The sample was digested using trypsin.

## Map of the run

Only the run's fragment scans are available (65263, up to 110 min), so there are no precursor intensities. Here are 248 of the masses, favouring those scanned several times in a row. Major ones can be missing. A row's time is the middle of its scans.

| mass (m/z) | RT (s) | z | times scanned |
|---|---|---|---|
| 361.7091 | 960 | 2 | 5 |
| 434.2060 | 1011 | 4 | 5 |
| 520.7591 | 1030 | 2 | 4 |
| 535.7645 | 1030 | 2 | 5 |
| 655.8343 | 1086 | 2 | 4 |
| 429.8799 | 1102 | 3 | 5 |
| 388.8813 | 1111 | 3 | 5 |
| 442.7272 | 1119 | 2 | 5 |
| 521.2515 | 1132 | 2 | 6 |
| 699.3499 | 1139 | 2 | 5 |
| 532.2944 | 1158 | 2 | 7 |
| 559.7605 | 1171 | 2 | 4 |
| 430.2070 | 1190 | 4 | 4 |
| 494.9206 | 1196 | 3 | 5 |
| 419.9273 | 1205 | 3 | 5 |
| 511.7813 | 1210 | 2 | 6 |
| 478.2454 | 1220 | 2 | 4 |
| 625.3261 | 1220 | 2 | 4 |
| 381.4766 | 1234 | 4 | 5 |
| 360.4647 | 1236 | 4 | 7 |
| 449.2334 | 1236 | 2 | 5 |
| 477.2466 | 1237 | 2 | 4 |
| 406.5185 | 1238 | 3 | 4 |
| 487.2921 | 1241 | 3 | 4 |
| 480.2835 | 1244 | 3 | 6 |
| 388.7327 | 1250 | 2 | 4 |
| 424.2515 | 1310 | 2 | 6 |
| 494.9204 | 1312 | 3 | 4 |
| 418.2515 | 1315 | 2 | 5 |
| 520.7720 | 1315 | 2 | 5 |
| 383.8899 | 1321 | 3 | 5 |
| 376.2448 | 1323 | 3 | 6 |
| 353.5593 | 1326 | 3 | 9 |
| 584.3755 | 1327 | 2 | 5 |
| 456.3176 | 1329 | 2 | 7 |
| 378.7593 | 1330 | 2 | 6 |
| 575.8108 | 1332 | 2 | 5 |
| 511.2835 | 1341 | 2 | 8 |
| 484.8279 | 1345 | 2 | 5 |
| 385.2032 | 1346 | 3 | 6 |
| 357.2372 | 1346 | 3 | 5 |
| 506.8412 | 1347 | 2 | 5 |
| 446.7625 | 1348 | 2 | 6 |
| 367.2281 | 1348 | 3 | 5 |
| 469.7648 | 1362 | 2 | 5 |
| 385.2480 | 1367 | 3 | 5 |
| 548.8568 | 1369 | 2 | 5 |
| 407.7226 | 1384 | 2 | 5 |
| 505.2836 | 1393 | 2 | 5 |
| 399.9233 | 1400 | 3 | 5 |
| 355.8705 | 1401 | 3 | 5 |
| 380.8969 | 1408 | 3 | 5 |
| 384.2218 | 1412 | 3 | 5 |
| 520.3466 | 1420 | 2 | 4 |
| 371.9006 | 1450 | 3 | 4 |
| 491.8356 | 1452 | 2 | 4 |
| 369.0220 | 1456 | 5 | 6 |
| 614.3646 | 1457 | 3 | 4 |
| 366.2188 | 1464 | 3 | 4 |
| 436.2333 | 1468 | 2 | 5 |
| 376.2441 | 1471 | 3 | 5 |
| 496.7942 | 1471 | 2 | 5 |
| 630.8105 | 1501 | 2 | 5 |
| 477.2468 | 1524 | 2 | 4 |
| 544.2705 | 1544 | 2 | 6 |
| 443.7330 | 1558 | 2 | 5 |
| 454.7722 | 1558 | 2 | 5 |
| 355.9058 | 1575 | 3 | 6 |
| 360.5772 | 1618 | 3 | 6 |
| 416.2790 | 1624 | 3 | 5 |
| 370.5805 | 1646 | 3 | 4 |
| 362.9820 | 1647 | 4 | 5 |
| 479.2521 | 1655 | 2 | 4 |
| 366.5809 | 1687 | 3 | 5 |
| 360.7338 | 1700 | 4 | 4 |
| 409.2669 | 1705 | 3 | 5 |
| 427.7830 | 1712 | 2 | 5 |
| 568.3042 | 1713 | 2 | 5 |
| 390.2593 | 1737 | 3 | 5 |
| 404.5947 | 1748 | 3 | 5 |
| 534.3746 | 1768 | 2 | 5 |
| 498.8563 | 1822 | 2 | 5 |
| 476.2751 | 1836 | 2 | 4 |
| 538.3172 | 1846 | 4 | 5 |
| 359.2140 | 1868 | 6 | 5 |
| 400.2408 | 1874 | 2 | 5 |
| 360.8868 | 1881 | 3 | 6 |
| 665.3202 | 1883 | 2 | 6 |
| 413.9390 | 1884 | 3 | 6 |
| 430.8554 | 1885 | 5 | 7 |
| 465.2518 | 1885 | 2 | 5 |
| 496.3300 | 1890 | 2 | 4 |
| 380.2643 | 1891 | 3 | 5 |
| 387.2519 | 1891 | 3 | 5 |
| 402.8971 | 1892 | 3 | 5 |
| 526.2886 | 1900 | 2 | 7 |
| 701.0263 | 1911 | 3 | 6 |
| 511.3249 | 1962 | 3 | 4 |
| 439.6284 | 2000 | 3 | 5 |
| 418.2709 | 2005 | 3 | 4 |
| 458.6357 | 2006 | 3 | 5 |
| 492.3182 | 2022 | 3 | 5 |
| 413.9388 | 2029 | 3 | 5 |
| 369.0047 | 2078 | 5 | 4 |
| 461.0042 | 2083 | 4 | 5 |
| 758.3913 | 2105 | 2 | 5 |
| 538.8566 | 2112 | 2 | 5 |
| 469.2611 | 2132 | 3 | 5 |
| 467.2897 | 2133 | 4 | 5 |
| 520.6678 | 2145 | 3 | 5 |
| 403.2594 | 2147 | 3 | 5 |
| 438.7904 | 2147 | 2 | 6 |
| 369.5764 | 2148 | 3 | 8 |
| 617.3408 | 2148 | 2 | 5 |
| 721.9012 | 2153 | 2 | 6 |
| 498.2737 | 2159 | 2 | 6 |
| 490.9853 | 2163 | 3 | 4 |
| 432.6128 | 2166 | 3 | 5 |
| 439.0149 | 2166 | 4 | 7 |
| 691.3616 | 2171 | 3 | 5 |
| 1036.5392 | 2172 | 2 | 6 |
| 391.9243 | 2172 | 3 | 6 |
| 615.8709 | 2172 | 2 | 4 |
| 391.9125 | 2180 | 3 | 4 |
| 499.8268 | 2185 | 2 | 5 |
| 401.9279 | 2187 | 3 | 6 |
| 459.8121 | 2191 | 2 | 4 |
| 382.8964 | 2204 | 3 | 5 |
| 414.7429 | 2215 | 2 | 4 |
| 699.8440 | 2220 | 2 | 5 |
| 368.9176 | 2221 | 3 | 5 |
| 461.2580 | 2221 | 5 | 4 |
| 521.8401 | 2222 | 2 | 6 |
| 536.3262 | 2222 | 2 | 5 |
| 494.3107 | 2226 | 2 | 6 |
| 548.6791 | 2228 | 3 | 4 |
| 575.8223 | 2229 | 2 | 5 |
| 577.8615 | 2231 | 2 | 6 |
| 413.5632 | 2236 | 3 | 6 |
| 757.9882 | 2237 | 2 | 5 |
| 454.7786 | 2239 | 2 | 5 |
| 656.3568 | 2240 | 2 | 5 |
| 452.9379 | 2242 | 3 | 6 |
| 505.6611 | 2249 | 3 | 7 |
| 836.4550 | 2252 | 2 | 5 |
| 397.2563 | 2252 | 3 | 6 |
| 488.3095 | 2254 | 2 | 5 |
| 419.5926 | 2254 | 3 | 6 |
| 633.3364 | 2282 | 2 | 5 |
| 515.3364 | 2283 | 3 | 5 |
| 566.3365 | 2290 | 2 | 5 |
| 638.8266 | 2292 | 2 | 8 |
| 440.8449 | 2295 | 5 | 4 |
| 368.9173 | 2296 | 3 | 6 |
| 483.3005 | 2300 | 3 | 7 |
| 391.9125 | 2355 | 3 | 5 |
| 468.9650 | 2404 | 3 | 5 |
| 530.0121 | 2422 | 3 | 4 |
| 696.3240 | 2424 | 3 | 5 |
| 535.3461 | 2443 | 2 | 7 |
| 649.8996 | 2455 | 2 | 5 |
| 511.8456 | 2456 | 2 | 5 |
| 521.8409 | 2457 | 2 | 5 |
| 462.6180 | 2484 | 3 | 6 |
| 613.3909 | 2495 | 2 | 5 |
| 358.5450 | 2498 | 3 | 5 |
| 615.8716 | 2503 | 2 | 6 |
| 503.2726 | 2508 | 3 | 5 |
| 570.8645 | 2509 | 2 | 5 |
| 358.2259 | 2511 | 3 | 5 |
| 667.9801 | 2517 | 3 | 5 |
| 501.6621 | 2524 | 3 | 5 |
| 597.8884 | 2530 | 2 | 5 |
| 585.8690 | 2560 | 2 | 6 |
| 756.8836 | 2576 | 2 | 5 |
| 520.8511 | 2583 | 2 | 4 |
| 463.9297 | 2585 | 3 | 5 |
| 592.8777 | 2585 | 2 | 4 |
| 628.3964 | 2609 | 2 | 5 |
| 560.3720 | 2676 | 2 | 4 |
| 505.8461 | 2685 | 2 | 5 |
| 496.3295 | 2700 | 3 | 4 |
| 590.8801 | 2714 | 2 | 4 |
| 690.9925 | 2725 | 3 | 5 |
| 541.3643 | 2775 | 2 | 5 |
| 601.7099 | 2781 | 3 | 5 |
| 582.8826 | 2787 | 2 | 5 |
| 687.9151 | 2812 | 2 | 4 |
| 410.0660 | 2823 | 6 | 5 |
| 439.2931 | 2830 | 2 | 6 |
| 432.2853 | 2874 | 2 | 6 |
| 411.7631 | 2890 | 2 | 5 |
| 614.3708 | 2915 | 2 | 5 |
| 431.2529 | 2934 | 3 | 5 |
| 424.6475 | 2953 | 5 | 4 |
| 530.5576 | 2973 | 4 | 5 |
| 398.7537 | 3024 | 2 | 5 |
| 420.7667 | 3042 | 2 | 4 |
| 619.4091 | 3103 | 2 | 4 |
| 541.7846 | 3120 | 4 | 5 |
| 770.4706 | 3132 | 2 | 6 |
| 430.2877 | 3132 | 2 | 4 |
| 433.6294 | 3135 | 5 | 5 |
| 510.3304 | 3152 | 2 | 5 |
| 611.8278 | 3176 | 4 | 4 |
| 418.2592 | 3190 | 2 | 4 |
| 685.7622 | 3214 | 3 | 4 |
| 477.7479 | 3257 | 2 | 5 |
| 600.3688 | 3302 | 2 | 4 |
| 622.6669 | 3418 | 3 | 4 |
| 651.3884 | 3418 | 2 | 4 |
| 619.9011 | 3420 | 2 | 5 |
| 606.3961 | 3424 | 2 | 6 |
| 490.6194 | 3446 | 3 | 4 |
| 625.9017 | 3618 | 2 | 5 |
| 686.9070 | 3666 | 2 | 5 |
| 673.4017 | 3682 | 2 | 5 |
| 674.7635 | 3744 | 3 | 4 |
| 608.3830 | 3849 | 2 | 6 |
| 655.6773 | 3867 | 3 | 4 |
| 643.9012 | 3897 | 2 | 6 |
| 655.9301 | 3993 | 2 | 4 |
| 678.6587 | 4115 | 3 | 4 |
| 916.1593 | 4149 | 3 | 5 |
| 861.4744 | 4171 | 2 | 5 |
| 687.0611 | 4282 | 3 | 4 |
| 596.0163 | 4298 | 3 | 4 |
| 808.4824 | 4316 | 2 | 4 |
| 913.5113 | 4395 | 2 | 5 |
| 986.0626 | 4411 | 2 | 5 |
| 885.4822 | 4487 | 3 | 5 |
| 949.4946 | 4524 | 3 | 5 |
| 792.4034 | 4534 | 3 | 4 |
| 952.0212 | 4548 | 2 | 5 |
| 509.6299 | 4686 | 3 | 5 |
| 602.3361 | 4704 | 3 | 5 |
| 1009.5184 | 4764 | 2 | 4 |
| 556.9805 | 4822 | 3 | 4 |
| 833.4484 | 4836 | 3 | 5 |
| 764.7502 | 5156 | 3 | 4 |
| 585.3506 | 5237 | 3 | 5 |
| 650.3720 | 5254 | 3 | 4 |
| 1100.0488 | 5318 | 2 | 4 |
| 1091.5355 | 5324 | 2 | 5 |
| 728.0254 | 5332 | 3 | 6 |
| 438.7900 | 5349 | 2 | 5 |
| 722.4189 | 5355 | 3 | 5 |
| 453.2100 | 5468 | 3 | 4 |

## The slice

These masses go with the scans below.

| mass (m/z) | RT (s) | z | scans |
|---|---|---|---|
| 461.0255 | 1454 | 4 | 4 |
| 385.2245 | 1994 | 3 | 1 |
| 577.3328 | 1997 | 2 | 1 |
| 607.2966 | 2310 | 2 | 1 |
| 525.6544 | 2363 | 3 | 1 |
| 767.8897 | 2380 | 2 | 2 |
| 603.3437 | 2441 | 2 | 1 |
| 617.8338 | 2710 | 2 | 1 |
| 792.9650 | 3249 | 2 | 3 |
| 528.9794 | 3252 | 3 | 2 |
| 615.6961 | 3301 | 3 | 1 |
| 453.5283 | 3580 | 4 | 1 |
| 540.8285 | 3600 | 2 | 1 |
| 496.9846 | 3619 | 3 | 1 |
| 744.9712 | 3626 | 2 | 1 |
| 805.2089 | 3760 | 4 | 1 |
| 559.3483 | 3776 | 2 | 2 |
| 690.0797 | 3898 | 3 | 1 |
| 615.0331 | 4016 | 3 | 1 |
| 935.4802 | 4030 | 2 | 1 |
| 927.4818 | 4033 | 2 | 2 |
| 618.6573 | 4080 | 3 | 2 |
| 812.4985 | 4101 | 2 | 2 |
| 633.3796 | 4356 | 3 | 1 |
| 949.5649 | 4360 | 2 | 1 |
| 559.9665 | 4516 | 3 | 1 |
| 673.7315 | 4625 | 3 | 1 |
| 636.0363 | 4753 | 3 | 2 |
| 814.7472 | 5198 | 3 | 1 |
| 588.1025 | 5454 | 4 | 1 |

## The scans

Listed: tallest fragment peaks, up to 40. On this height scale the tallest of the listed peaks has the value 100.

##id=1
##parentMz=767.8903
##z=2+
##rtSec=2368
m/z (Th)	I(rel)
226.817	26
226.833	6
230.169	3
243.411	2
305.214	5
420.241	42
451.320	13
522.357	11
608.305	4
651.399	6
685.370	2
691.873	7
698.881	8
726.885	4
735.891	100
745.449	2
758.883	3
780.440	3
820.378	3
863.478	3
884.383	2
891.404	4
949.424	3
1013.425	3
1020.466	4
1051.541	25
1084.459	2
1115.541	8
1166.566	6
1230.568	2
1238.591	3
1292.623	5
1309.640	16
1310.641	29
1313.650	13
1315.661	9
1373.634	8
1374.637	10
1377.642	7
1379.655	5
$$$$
Interpretation: (+304.21)-N(+0.98)GMM(+15.99)EEAK(+304.21)
Probability: 0.98
Explained peaks: 451.320 [y_1] | 522.357 [y_2] | 651.399 [y_3] | 780.440 [y_4] | 1115.541 [y_7] | 420.241 [b_1] | 608.305 [b_3] | 884.383 [b_5] | 1013.425 [b_6] | 1084.459 [b_7] | 863.478 [y_5-CH4SO] | 1051.541 [y_7-CH4SO] | 820.378 [b_5-CH4SO] | 949.424 [b_6-CH4SO] | 1020.466 [b_7-CH4SO] | 735.891 [parent-CH4SO++] | 758.883 [parent-H2O++] | 305.214 [cleaved tag]

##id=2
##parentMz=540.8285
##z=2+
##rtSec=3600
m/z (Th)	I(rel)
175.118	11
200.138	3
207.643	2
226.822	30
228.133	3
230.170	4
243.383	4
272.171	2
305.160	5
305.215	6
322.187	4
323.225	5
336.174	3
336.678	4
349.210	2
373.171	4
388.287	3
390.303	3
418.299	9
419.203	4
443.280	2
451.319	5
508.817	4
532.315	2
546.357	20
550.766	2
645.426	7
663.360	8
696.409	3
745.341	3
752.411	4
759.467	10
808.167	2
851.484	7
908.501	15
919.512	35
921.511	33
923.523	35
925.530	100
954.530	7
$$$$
Interpretation: no peptide assigned

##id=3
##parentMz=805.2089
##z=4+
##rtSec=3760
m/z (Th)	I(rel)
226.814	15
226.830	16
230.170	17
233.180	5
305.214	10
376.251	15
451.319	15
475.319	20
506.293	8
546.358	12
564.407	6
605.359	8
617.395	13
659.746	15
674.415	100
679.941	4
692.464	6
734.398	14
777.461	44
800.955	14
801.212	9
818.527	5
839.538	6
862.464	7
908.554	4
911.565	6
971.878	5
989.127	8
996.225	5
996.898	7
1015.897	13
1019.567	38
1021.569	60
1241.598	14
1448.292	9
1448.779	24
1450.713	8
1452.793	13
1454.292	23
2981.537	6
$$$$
Interpretation: (+304.21)-SNVEQTYDGEK(+304.21)SK(+304.21)FQIK(+304.21)
Probability: 0.99
Explained peaks: 451.319 [y_1] | 564.407 [y_2] | 692.464 [y_3] | 839.538 [y_4] | 679.941 [y_6++] | 989.127 [y_9++] | 659.746 [y_9+++] | 506.293 [b_2] | 605.359 [b_3] | 734.398 [b_4] | 862.464 [b_5] | 1241.598 [b_8] | 800.955 [parent-NH3++++] | 305.214 [cleaved tag] | 801.212 [parent-NH3++++ M+1]

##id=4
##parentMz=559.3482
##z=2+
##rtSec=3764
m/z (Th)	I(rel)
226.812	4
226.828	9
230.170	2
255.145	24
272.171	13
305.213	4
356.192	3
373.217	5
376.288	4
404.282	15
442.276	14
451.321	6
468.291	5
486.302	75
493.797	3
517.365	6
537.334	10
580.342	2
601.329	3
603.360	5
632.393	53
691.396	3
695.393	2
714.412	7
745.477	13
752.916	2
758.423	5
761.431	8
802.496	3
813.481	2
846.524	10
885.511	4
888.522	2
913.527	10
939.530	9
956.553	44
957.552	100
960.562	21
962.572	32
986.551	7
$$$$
Interpretation: (+304.21)-VLDITPR
Probability: 0.99
Explained peaks: 272.171 [y_2] | 373.217 [y_3] | 486.302 [y_4] | 601.329 [y_5] | 714.412 [y_6] | 404.282 [b_1] | 517.365 [b_2] | 632.393 [b_3] | 745.477 [b_4] | 846.524 [b_5] | 255.145 [y_2-NH3] | 356.192 [y_3-NH3] | 468.291 [y_4-H2O] | 376.288 [a_1] | 305.213 [cleaved tag]

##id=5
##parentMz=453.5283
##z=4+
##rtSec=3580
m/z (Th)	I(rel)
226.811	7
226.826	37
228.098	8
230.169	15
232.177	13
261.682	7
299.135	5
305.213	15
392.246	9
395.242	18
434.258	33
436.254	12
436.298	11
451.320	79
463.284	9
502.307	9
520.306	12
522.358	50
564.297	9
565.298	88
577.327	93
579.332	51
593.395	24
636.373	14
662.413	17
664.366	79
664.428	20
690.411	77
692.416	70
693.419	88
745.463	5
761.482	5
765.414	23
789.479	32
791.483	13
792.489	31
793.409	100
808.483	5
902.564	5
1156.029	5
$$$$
Interpretation: (+304.21)-SAGGIVLTGSAAAK(+304.21)
Probability: 0.99
Explained peaks: 451.320 [y_1] | 522.358 [y_2] | 261.682 [y_2++] | 593.395 [y_3] | 664.428 [y_4] | 808.483 [y_6] | 392.246 [b_1] | 463.284 [b_2] | 520.306 [b_3] | 577.327 [b_4] | 690.411 [b_5] | 789.479 [b_6] | 902.564 [b_7] | 662.413 [a_5] | 761.482 [a_6] | 305.213 [cleaved tag]

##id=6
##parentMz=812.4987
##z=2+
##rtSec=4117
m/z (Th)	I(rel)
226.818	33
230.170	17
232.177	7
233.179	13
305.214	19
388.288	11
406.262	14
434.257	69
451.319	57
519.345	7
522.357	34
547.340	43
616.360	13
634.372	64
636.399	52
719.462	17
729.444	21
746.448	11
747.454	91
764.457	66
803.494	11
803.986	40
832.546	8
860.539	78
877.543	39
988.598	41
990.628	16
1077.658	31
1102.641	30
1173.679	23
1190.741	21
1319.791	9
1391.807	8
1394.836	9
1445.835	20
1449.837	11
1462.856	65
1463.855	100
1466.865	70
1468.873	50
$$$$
Interpretation: (+304.21)-ELSLIQNAK(+304.21)
Probability: 0.99
Explained peaks: 451.319 [y_1] | 522.357 [y_2] | 636.399 [y_3] | 764.457 [y_4] | 877.543 [y_5] | 990.628 [y_6] | 1077.658 [y_7] | 1190.741 [y_8] | 434.257 [b_1] | 547.340 [b_2] | 634.372 [b_3] | 747.454 [b_4] | 860.539 [b_5] | 988.598 [b_6] | 1102.641 [b_7] | 1173.679 [b_8] | 746.448 [y_4-H2O] | 616.360 [b_3-H2O] | 729.444 [b_4-H2O] | 406.262 [a_1] | 519.345 [a_2] | 719.462 [a_4] | 832.546 [a_5] | 803.494 [parent-H2O++] | 803.986 [parent-NH3++] | 305.214 [cleaved tag]

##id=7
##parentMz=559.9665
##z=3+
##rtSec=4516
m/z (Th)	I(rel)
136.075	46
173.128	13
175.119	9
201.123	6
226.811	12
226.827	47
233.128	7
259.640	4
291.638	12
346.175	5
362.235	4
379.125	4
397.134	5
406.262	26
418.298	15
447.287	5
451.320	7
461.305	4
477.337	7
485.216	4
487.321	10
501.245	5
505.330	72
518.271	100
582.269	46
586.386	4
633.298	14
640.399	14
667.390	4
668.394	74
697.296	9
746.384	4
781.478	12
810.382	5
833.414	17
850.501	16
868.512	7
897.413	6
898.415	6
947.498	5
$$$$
Interpretation: (+304.21)-TVYLSLDPYM(+15.99)R
Probability: 0.99
Explained peaks: 175.119 [y_1] | 485.216 [y_3] | 582.269 [y_4] | 291.638 [y_4++] | 697.296 [y_5] | 810.382 [y_6] | 897.413 [y_7] | 406.262 [b_1] | 505.330 [b_2] | 668.394 [b_3] | 781.478 [b_4] | 868.512 [b_5] | 518.271 [y_4-CH4SO] | 259.640 [y_4-CH4SO++] | 633.298 [y_5-CH4SO] | 746.384 [y_6-CH4SO] | 833.414 [y_7-CH4SO] | 487.321 [b_2-H2O] | 850.501 [b_5-H2O] | 477.337 [a_2] | 640.399 [a_3] | 173.128 [int. LS-CO] | 201.123 [int. LS] | 136.075 [imm Y] | 898.415 [y_7 M+1]

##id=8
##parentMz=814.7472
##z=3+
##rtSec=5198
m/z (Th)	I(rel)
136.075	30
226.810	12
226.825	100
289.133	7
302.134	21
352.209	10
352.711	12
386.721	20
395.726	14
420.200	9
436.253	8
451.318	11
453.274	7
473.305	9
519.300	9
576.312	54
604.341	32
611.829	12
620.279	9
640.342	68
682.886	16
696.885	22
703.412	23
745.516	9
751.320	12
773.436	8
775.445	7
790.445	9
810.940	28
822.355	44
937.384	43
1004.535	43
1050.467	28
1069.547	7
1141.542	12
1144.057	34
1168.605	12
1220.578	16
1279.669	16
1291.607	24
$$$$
Interpretation: (+304.21)-RYPALMDAGIIDAMAENMR
Probability: 0.99
Explained peaks: 420.200 [y_3] | 620.279 [y_5] | 751.320 [y_6] | 822.355 [y_7] | 937.384 [y_8] | 1050.467 [y_9] | 1220.578 [y_11] | 1291.607 [y_12] | 453.274 [b_5++] | 576.312 [b_7++] | 611.829 [b_8++] | 1279.669 [b_9] | 640.342 [b_9++] | 696.885 [b_10++] | 810.940 [b_12++] | 289.133 [y_2-NH3] | 302.134 [y_5-NH3++] | 703.412 [b_3-H2O] | 352.209 [b_3-H2O++] | 775.445 [b_4-NH3] | 136.075 [imm Y]

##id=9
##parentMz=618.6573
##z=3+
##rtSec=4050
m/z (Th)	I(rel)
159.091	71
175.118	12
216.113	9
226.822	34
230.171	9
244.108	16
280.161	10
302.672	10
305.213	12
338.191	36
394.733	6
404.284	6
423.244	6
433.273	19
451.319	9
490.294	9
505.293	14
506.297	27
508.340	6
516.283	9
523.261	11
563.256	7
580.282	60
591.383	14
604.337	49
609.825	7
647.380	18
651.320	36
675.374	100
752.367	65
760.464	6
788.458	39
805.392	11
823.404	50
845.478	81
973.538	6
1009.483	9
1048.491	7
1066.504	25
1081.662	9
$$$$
Interpretation: (+304.21)-QGNALGWATAGGSGFR
Probability: 0.99
Explained peaks: 175.118 [y_1] | 523.261 [y_5] | 580.282 [y_6] | 651.320 [y_7] | 752.367 [y_8] | 823.404 [y_9] | 1009.483 [y_10] | 1066.504 [y_11] | 433.273 [b_1] | 490.294 [b_2] | 604.337 [b_3] | 675.374 [b_4] | 788.458 [b_5] | 845.478 [b_6] | 563.256 [y_6-NH3] | 805.392 [y_9-H2O] | 1048.491 [y_11-H2O] | 647.380 [a_4] | 760.464 [a_5] | 216.113 [int. GW-CO] | 244.108 [int. GW] | 159.091 [imm W] | 305.213 [cleaved tag]

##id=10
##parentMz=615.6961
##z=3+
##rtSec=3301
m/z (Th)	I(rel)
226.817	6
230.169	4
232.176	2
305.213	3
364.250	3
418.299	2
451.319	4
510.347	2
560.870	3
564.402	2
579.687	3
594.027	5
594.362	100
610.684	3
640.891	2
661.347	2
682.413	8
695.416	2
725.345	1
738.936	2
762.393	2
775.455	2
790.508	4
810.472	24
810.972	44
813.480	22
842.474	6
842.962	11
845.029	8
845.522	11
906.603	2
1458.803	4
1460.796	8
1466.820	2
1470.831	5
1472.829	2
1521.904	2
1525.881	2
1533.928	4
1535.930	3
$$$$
Interpretation: (+304.21)-SM(+15.99)GETLVSLK(+304.21)R
Probability: 0.90
Explained peaks: 906.603 [y_5] | 510.347 [y_6++] | 560.870 [y_7++] | 725.345 [b_4] | 790.508 [y_4-NH3] | 661.347 [b_4-CH4SO] | 762.393 [b_5-CH4SO] | 364.250 [a_1] | 594.362 [parent-CH4SO+++] | 305.213 [cleaved tag]

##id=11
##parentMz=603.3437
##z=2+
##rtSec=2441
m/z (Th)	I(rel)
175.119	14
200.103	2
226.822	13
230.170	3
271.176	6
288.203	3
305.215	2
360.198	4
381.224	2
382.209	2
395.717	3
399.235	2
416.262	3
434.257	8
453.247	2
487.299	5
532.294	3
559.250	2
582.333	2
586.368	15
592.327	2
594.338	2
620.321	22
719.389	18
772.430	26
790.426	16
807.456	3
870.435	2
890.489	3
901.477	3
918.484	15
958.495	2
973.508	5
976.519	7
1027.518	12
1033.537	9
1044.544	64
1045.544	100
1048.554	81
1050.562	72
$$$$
Interpretation: (+304.21)-EGEVAQIR
Probability: 0.99
Explained peaks: 175.119 [y_1] | 288.203 [y_2] | 416.262 [y_3] | 487.299 [y_4] | 586.368 [y_5] | 772.430 [y_7] | 434.257 [b_1] | 620.321 [b_3] | 719.389 [b_4] | 790.426 [b_5] | 918.484 [b_6] | 271.176 [y_2-NH3] | 399.235 [y_3-NH3] | 592.327 [a_3] | 890.489 [a_6] | 594.338 [parent-H2O++] | 305.215 [cleaved tag]

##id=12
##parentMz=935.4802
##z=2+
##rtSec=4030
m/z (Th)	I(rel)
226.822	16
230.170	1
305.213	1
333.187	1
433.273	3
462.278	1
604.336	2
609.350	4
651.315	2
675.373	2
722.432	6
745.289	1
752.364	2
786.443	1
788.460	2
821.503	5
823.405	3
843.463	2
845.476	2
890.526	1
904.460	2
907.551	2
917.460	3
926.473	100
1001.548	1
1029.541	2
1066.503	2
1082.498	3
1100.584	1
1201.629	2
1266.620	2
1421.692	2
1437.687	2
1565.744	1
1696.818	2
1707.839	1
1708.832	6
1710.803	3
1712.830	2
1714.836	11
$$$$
Relative to scan 9, the neutral mass is about 16.00 Da heavier. The peaks in common include that scan's b_1, b_3, b_4, b_5, b_6, y_7, y_8 and y_9. Shifted by that mass: scan 9's y_11 to 1082.498.
Interpretation: (+304.21)-QGNALGW(+15.99)ATAGGSGFR
Probability: 0.90
Explained peaks: 651.315 [y_7] | 752.364 [y_8] | 823.405 [y_9] | 1082.498 [y_11] | 1266.620 [y_13] | 1437.687 [y_15] | 433.273 [b_1] | 604.336 [b_3] | 675.373 [b_4] | 788.460 [b_5] | 845.476 [b_6] | 1029.541 [b_7-H2O] | 1100.584 [b_8-H2O] | 1201.629 [b_9-H2O] | 926.473 [parent-H2O++] | 305.213 [cleaved tag]

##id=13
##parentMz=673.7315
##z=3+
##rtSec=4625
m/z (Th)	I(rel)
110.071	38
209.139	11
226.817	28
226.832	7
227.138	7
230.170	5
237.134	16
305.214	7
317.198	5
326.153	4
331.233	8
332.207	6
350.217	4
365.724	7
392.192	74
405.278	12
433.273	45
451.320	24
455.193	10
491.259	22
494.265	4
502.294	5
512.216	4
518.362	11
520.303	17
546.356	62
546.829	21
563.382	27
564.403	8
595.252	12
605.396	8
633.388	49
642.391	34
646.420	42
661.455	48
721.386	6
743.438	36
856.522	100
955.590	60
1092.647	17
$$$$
Interpretation: (+304.21)-QSLPPMEGTLPLK(+304.21)
Probability: 0.99
Explained peaks: 451.320 [y_1] | 564.403 [y_2] | 661.455 [y_3] | 331.233 [y_3++] | 433.273 [b_1] | 520.303 [b_2] | 633.388 [b_3] | 502.294 [b_2-H2O] | 405.278 [a_1] | 605.396 [a_3] | 326.153 [int. PPM] | 455.193 [int. PPME] | 512.216 [int. PPMEG] | 305.214 [cleaved tag]

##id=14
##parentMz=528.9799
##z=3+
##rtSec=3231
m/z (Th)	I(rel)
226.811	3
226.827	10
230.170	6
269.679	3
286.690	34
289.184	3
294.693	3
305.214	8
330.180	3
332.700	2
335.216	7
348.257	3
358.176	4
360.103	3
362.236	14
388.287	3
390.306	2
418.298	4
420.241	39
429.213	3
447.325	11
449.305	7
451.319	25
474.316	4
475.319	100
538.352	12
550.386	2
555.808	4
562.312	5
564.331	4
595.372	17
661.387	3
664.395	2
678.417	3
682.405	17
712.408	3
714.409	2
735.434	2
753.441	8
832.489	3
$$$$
Interpretation: (+304.21)-GIPPYASGSK(+304.21)
Probability: 0.99
Explained peaks: 451.319 [y_1] | 538.352 [y_2] | 269.679 [y_2++] | 595.372 [y_3] | 682.405 [y_4] | 753.441 [y_5] | 555.808 [y_8++] | 362.236 [b_1] | 475.319 [b_2] | 832.489 [b_5] | 289.184 [y_3-H2O++] | 664.395 [y_4-H2O] | 332.700 [y_4-H2O++] | 735.434 [y_5-H2O] | 447.325 [a_2] | 358.176 [int. PPY] | 429.213 [int. PPYA] | 305.214 [cleaved tag]

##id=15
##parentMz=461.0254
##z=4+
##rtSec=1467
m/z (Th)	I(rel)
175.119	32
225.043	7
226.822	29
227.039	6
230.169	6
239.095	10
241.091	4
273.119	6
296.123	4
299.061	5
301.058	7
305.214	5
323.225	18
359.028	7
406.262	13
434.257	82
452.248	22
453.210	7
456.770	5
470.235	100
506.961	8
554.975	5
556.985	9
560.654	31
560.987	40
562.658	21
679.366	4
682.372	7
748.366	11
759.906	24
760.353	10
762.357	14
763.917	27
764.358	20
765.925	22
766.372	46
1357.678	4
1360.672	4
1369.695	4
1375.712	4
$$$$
Interpretation: no peptide assigned

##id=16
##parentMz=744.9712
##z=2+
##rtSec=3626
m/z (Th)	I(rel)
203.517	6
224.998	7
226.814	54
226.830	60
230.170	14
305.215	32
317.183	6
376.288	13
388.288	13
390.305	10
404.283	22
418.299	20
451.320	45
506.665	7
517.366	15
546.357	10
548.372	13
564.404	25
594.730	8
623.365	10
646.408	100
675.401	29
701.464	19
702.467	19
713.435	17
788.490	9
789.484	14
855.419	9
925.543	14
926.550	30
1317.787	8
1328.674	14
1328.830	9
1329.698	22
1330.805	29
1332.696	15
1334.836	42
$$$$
Interpretation: (+304.21)-IQEIHIK(+304.21)
Probability: 0.99
Explained peaks: 451.320 [y_1] | 564.404 [y_2] | 701.464 [y_3] | 418.299 [b_1] | 546.357 [b_2] | 675.401 [b_3] | 788.490 [b_4] | 925.543 [b_5] | 390.305 [a_1] | 305.215 [cleaved tag]

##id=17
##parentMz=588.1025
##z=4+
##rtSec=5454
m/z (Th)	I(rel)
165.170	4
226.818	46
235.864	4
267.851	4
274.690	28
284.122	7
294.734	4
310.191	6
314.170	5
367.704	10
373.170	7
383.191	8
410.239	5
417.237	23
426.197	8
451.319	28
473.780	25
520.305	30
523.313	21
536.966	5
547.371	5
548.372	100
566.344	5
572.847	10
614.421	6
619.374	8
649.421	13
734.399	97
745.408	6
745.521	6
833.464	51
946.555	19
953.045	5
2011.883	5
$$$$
Interpretation: (+304.21)-SGAVDVIVVDSVAALTPK(+304.21)
Probability: 0.90
Explained peaks: 451.319 [y_1] | 548.372 [y_2] | 274.690 [y_2++] | 649.421 [y_3] | 520.305 [b_3] | 619.374 [b_4] | 734.399 [b_5] | 833.464 [b_6] | 946.555 [b_7] | 314.170 [int. VDV] | 373.170 [int. DSVA]

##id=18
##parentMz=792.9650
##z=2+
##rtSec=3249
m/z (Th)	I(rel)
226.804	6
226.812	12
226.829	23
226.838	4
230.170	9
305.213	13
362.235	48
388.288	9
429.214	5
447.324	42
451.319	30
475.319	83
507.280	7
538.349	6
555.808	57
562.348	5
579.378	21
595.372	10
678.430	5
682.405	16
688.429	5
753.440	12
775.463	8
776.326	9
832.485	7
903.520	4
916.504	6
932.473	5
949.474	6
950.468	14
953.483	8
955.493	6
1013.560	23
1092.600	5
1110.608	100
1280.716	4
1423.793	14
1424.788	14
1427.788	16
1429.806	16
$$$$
Same neutral mass as scan 14, at another charge and at about the same time. Recurring here: that scan's b_2, b_5, y_1, y_2, y_3, y_4, y_5 and y_8++.
Interpretation: (+304.21)-GIPPYASGSK(+304.21)
Probability: 0.99
Explained peaks: 451.319 [y_1] | 538.349 [y_2] | 595.372 [y_3] | 682.405 [y_4] | 753.440 [y_5] | 916.504 [y_6] | 1013.560 [y_7] | 507.280 [y_7++] | 1110.608 [y_8] | 555.808 [y_8++] | 362.235 [b_1] | 475.319 [b_2] | 832.485 [b_5] | 903.520 [b_6] | 1092.600 [y_8-H2O] | 447.324 [a_2] | 429.214 [int. PPYA] | 305.213 [cleaved tag]

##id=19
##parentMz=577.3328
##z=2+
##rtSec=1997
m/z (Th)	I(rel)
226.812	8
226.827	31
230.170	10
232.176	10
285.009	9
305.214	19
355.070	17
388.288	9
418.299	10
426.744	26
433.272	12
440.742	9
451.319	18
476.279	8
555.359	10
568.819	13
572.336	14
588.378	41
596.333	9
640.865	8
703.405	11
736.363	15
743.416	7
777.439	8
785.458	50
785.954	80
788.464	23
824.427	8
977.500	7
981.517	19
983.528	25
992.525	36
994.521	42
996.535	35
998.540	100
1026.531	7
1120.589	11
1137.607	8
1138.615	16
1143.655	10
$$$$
Interpretation: (+304.21)-LHMGHVR
Probability: 0.90
Explained peaks: 736.363 [y_6] | 418.299 [b_1] | 555.359 [b_2] | 743.416 [b_4] | 440.742 [b_5++] | 568.819 [parent-NH3++] | 305.214 [cleaved tag]

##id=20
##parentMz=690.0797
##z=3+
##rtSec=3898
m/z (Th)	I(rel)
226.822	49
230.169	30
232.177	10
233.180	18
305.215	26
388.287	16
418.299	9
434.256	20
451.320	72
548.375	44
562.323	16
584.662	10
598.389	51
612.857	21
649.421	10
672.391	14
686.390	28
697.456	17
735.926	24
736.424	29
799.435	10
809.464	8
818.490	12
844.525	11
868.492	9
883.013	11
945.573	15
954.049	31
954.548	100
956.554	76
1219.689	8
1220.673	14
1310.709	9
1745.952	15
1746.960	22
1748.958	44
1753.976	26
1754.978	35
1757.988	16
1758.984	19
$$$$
Interpretation: (+304.21)-EQK(+304.21)ETFVFK(+304.21)
Probability: 0.99
Explained peaks: 451.320 [y_1] | 598.389 [y_2] | 697.456 [y_3] | 844.525 [y_4] | 945.573 [y_5] | 434.256 [b_1] | 612.857 [b_5++] | 686.390 [b_6++] | 735.926 [b_7++] | 809.464 [b_8++] | 305.215 [cleaved tag] | 736.424 [b_7++ M+1]

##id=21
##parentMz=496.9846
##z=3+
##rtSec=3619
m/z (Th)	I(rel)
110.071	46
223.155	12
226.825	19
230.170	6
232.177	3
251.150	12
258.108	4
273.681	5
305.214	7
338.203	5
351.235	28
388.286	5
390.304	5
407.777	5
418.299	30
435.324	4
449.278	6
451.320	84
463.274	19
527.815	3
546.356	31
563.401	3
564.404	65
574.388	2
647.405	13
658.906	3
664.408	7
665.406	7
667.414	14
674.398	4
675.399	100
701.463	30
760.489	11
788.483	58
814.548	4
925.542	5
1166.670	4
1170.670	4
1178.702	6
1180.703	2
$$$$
The same neutral mass as scan 16, in a different charge state and at about the same time. The peaks in common include that scan's b_1, b_2, b_3, b_4, b_5, y_1, y_2 and y_3.
Interpretation: (+304.21)-IQEIHIK(+304.21)
Probability: 0.99
Explained peaks: 451.320 [y_1] | 564.404 [y_2] | 701.463 [y_3] | 351.235 [y_3++] | 814.548 [y_4] | 407.777 [y_4++] | 418.299 [b_1] | 546.356 [b_2] | 675.399 [b_3] | 788.483 [b_4] | 925.542 [b_5] | 463.274 [b_5++] | 527.815 [y_6-NH3++] | 390.304 [a_1] | 647.405 [a_3] | 760.489 [a_4] | 223.155 [int. IH-CO] | 251.150 [int. IH] | 258.108 [int. QE] | 110.071 [imm H] | 305.214 [cleaved tag]

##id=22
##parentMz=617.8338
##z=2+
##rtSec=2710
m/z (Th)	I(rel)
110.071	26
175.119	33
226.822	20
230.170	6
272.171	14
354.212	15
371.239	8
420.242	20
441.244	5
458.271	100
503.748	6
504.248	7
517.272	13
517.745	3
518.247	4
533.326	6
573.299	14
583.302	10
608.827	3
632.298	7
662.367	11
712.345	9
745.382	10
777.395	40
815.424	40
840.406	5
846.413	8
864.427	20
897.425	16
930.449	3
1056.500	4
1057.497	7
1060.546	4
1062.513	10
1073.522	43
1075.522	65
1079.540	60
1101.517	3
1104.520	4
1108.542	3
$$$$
Interpretation: (+304.21)-DLEDSPVR
Probability: 0.99
Explained peaks: 175.119 [y_1] | 371.239 [y_3] | 458.271 [y_4] | 573.299 [y_5] | 815.424 [y_7] | 420.242 [b_1] | 533.326 [b_2] | 662.367 [b_3] | 777.395 [b_4] | 864.427 [b_5] | 1060.546 [b_7] | 354.212 [y_3-NH3] | 441.244 [y_4-NH3] | 846.413 [b_5-H2O] | 608.827 [parent-H2O++]

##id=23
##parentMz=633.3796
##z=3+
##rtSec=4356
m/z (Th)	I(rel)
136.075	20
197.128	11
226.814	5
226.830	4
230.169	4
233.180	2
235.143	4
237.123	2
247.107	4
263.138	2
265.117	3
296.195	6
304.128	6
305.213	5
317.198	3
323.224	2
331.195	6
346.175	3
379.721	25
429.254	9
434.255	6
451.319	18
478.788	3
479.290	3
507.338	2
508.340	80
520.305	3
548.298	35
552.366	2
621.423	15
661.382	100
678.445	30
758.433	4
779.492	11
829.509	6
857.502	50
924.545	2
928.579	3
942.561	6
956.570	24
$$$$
Interpretation: (+304.21)-ENIPVVYTGIGK(+304.21)
Probability: 0.99
Explained peaks: 451.319 [y_1] | 508.340 [y_2] | 621.423 [y_3] | 678.445 [y_4] | 779.492 [y_5] | 942.561 [y_6] | 434.255 [b_1] | 548.298 [b_2] | 661.382 [b_3] | 758.433 [b_4] | 857.502 [b_5] | 956.570 [b_6] | 924.545 [y_6-H2O] | 520.305 [a_2] | 829.509 [a_5] | 928.579 [a_6] | 197.128 [int. PV] | 235.143 [int. VY-CO] | 237.123 [int. YT-CO] | 247.107 [int. YT-H2O] | 263.138 [int. VY] | 265.117 [int. YT] | 296.195 [int. PVV] | 136.075 [imm Y] | 305.213 [cleaved tag]

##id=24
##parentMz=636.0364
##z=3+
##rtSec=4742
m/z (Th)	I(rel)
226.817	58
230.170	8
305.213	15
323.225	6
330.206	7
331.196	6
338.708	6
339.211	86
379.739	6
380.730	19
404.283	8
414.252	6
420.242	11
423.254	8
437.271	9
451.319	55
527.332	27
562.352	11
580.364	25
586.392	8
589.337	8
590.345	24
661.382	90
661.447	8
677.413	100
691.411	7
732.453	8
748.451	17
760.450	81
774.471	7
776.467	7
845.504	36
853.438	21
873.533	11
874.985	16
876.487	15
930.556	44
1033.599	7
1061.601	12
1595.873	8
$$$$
Interpretation: (+304.21)-N(+0.98)GLAVLGMPAPEK(+304.21)
Probability: 0.99
Explained peaks: 451.319 [y_1] | 580.364 [y_2] | 677.413 [y_3] | 339.211 [y_3++] | 748.451 [y_4] | 845.504 [y_5] | 423.254 [y_5++] | 420.242 [b_1] | 590.345 [b_3] | 661.382 [b_4] | 760.450 [b_5] | 873.533 [b_6] | 930.556 [b_7] | 1061.601 [b_8] | 330.206 [y_3-H2O++] | 414.252 [y_5-H2O++] | 562.352 [a_3] | 732.453 [a_5] | 1033.599 [a_8] | 305.213 [cleaved tag]

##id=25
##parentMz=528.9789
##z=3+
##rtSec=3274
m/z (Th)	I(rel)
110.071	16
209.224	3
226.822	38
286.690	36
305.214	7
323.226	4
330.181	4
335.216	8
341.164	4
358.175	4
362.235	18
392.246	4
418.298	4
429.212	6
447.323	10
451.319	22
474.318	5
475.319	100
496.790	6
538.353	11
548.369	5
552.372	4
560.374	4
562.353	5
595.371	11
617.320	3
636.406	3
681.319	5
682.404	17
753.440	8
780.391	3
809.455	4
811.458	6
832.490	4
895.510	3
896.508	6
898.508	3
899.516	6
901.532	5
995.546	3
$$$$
The same neutral mass as scan 18, in a different charge state and at about the same time. Shared peaks include scan 18's b_1, b_2, b_5, y_1, y_2, y_3, y_4 and y_5.
Interpretation: (+304.21)-GIPPYASGSK(+304.21)
Probability: 0.99
Explained peaks: 451.319 [y_1] | 538.353 [y_2] | 595.371 [y_3] | 682.404 [y_4] | 753.440 [y_5] | 362.235 [b_1] | 475.319 [b_2] | 832.490 [b_5] | 995.546 [y_7-H2O] | 447.323 [a_2] | 358.175 [int. PPY] | 429.212 [int. PPYA] | 305.214 [cleaved tag]

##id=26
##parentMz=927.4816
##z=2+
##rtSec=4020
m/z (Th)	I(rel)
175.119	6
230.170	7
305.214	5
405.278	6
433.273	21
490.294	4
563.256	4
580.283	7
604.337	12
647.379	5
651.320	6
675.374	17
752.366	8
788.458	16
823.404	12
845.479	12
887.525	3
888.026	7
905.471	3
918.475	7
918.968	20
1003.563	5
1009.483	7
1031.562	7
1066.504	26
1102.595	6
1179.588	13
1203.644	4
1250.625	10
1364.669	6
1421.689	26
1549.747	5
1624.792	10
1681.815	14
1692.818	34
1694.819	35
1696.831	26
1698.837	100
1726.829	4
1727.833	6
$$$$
Same neutral mass as scan 9, at another charge. The peaks in common include that scan's b_6, y_1, y_6, y_7, y_8, y_9, y_10 and y_11.
Interpretation: (+304.21)-QGNALGWATAGGSGFR
Probability: 0.99
Explained peaks: 175.119 [y_1] | 580.283 [y_6] | 651.320 [y_7] | 752.366 [y_8] | 823.404 [y_9] | 1009.483 [y_10] | 1066.504 [y_11] | 1179.588 [y_12] | 1250.625 [y_13] | 1364.669 [y_14] | 1421.689 [y_15] | 433.273 [b_1] | 490.294 [b_2] | 604.337 [b_3] | 675.374 [b_4] | 788.458 [b_5] | 845.479 [b_6] | 1031.562 [b_7] | 1102.595 [b_8] | 1203.644 [b_9] | 563.256 [y_6-NH3] | 405.278 [a_1] | 647.379 [a_4] | 1003.563 [a_7] | 918.475 [parent-H2O++] | 918.968 [parent-NH3++] | 305.214 [cleaved tag]

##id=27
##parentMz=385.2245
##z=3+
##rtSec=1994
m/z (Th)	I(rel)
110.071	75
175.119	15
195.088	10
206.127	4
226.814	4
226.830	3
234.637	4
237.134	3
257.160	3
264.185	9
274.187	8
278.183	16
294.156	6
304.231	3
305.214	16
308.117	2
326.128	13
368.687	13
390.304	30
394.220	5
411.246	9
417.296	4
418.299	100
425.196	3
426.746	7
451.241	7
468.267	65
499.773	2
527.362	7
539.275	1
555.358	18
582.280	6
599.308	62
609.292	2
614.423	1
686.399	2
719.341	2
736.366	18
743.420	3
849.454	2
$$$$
The same neutral mass as scan 19, at another charge and at about the same time. The peaks in common include that scan's b_1, b_2, b_4 and y_6.
Interpretation: (+304.21)-LHMGHVR
Probability: 0.99
Explained peaks: 175.119 [y_1] | 274.187 [y_2] | 411.246 [y_3] | 206.127 [y_3++] | 468.267 [y_4] | 234.637 [y_4++] | 599.308 [y_5] | 736.366 [y_6] | 368.687 [y_6++] | 418.299 [b_1] | 555.358 [b_2] | 278.183 [b_2++] | 686.399 [b_3] | 743.420 [b_4] | 257.160 [y_2-NH3] | 394.220 [y_3-NH3] | 451.241 [y_4-NH3] | 582.280 [y_5-NH3] | 719.341 [y_6-NH3] | 390.304 [a_1] | 527.362 [a_2] | 195.088 [int. GH] | 237.134 [int. HV] | 294.156 [int. GHV] | 326.128 [int. HMG] | 425.196 [int. MGHV] | 110.071 [imm H] | 305.214 [cleaved tag]

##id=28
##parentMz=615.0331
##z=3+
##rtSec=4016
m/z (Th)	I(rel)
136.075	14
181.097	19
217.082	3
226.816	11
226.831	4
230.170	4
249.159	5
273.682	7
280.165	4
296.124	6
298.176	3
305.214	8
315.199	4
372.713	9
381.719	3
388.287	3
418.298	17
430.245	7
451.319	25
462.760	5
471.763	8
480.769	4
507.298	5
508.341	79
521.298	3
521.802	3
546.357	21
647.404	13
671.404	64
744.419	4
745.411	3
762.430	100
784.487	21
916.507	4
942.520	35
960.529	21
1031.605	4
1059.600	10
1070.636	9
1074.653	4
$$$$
Interpretation: (+304.21)-LQTDPTVIYGK(+304.21)
Probability: 0.99
Explained peaks: 451.319 [y_1] | 508.341 [y_2] | 671.404 [y_3] | 784.487 [y_4] | 418.298 [b_1] | 546.357 [b_2] | 647.404 [b_3] | 762.430 [b_4] | 960.529 [b_6] | 1059.600 [b_7] | 744.419 [b_4-H2O] | 942.520 [b_6-H2O] | 1031.605 [a_7] | 217.082 [int. TD] | 280.165 [int. PTV-H2O] | 298.176 [int. PTV] | 136.075 [imm Y] | 305.214 [cleaved tag]

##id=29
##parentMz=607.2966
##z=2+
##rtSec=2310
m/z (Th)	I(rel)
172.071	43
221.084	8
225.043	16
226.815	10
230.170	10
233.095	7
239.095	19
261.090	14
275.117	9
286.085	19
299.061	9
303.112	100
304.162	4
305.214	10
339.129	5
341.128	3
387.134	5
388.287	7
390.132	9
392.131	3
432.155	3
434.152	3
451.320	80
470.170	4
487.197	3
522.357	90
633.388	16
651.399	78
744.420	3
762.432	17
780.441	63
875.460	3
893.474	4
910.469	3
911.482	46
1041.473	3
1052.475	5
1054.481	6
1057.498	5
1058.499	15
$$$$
Relative to scan 1, the neutral mass is about 321.19 Da lighter. Shared peaks include that scan's y_1, y_2, y_3 and y_4.
Interpretation: NGMMEEAK(+304.21)
Probability: 0.99
Explained peaks: 451.320 [y_1] | 522.357 [y_2] | 651.399 [y_3] | 780.441 [y_4] | 911.482 [y_5] | 172.071 [b_2] | 303.112 [b_3] | 434.152 [b_4] | 633.388 [y_3-H2O] | 762.432 [y_4-H2O] | 893.474 [y_5-H2O] | 286.085 [b_3-NH3] | 275.117 [a_3] | 233.095 [int. ME-CO] | 261.090 [int. ME] | 390.132 [int. MEE] | 392.131 [int. MME] | 305.214 [cleaved tag]

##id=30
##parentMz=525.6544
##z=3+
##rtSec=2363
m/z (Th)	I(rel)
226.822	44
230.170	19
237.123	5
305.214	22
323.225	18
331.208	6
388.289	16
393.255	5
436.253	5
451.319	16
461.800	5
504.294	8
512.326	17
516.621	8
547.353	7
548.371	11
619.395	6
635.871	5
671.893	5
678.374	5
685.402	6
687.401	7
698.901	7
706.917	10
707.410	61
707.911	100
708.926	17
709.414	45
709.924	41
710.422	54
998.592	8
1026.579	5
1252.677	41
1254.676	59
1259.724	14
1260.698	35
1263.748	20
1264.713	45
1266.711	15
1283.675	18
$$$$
Interpretation: unknown

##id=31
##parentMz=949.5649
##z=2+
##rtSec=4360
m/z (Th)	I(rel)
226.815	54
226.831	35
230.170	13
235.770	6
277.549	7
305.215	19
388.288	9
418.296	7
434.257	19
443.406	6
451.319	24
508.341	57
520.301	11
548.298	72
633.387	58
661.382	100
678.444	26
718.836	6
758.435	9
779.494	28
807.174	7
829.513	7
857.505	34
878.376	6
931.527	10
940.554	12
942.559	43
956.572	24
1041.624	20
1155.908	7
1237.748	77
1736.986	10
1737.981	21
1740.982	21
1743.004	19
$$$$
The same neutral mass as scan 23, in a different charge state and at about the same time. The peaks in common include that scan's b_4, b_5, b_6, y_1, y_2, y_4, y_5 and y_6.
Interpretation: (+304.21)-ENIPVVYTGIGK(+304.21)
Probability: 0.99
Explained peaks: 451.319 [y_1] | 508.341 [y_2] | 678.444 [y_4] | 779.494 [y_5] | 942.559 [y_6] | 1041.624 [y_7] | 1237.748 [y_9] | 434.257 [b_1] | 548.298 [b_2] | 661.382 [b_3] | 758.435 [b_4] | 857.505 [b_5] | 956.572 [b_6] | 520.301 [a_2] | 633.387 [a_3] | 829.513 [a_5] | 940.554 [parent-H2O++] | 305.215 [cleaved tag]

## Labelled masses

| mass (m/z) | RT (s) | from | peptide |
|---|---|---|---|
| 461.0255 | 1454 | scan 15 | unknown |
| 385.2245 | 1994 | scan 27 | (+304.21)-LHMGHVR |
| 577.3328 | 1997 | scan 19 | (+304.21)-LHMGHVR |
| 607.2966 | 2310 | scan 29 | NGMMEEAK(+304.21) |
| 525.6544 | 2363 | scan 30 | unknown |
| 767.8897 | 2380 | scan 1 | (+304.21)-N(+0.98)GMM(+15.99)EEAK(+304.21) |
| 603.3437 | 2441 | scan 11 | (+304.21)-EGEVAQIR |
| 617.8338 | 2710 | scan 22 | (+304.21)-DLEDSPVR |
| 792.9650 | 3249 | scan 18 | (+304.21)-GIPPYASGSK(+304.21) |
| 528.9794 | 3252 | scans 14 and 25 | (+304.21)-GIPPYASGSK(+304.21) |
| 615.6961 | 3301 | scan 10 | (+304.21)-SM(+15.99)GETLVSLK(+304.21)R |
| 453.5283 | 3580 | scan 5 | (+304.21)-SAGGIVLTGSAAAK(+304.21) |
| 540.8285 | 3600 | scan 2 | unknown |
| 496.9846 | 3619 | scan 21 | (+304.21)-IQEIHIK(+304.21) |
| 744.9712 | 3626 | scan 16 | (+304.21)-IQEIHIK(+304.21) |
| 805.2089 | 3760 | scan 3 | (+304.21)-SNVEQTYDGEK(+304.21)SK(+304.21)FQIK(+304.21) |
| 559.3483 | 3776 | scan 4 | (+304.21)-VLDITPR |
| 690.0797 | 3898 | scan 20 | (+304.21)-EQK(+304.21)ETFVFK(+304.21) |
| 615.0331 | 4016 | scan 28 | (+304.21)-LQTDPTVIYGK(+304.21) |
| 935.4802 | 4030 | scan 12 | (+304.21)-QGNALGW(+15.99)ATAGGSGFR |
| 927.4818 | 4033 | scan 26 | (+304.21)-QGNALGWATAGGSGFR |
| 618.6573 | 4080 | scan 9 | (+304.21)-QGNALGWATAGGSGFR |
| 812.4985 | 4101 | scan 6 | (+304.21)-ELSLIQNAK(+304.21) |
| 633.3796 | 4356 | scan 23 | (+304.21)-ENIPVVYTGIGK(+304.21) |
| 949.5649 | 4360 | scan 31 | (+304.21)-ENIPVVYTGIGK(+304.21) |
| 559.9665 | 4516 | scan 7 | (+304.21)-TVYLSLDPYM(+15.99)R |
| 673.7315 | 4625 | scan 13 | (+304.21)-QSLPPMEGTLPLK(+304.21) |
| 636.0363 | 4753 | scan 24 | (+304.21)-N(+0.98)GLAVLGMPAPEK(+304.21) |
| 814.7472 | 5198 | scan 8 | (+304.21)-RYPALMDAGIIDAMAENMR |
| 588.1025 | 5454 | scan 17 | (+304.21)-SGAVDVIVVDSVAALTPK(+304.21) |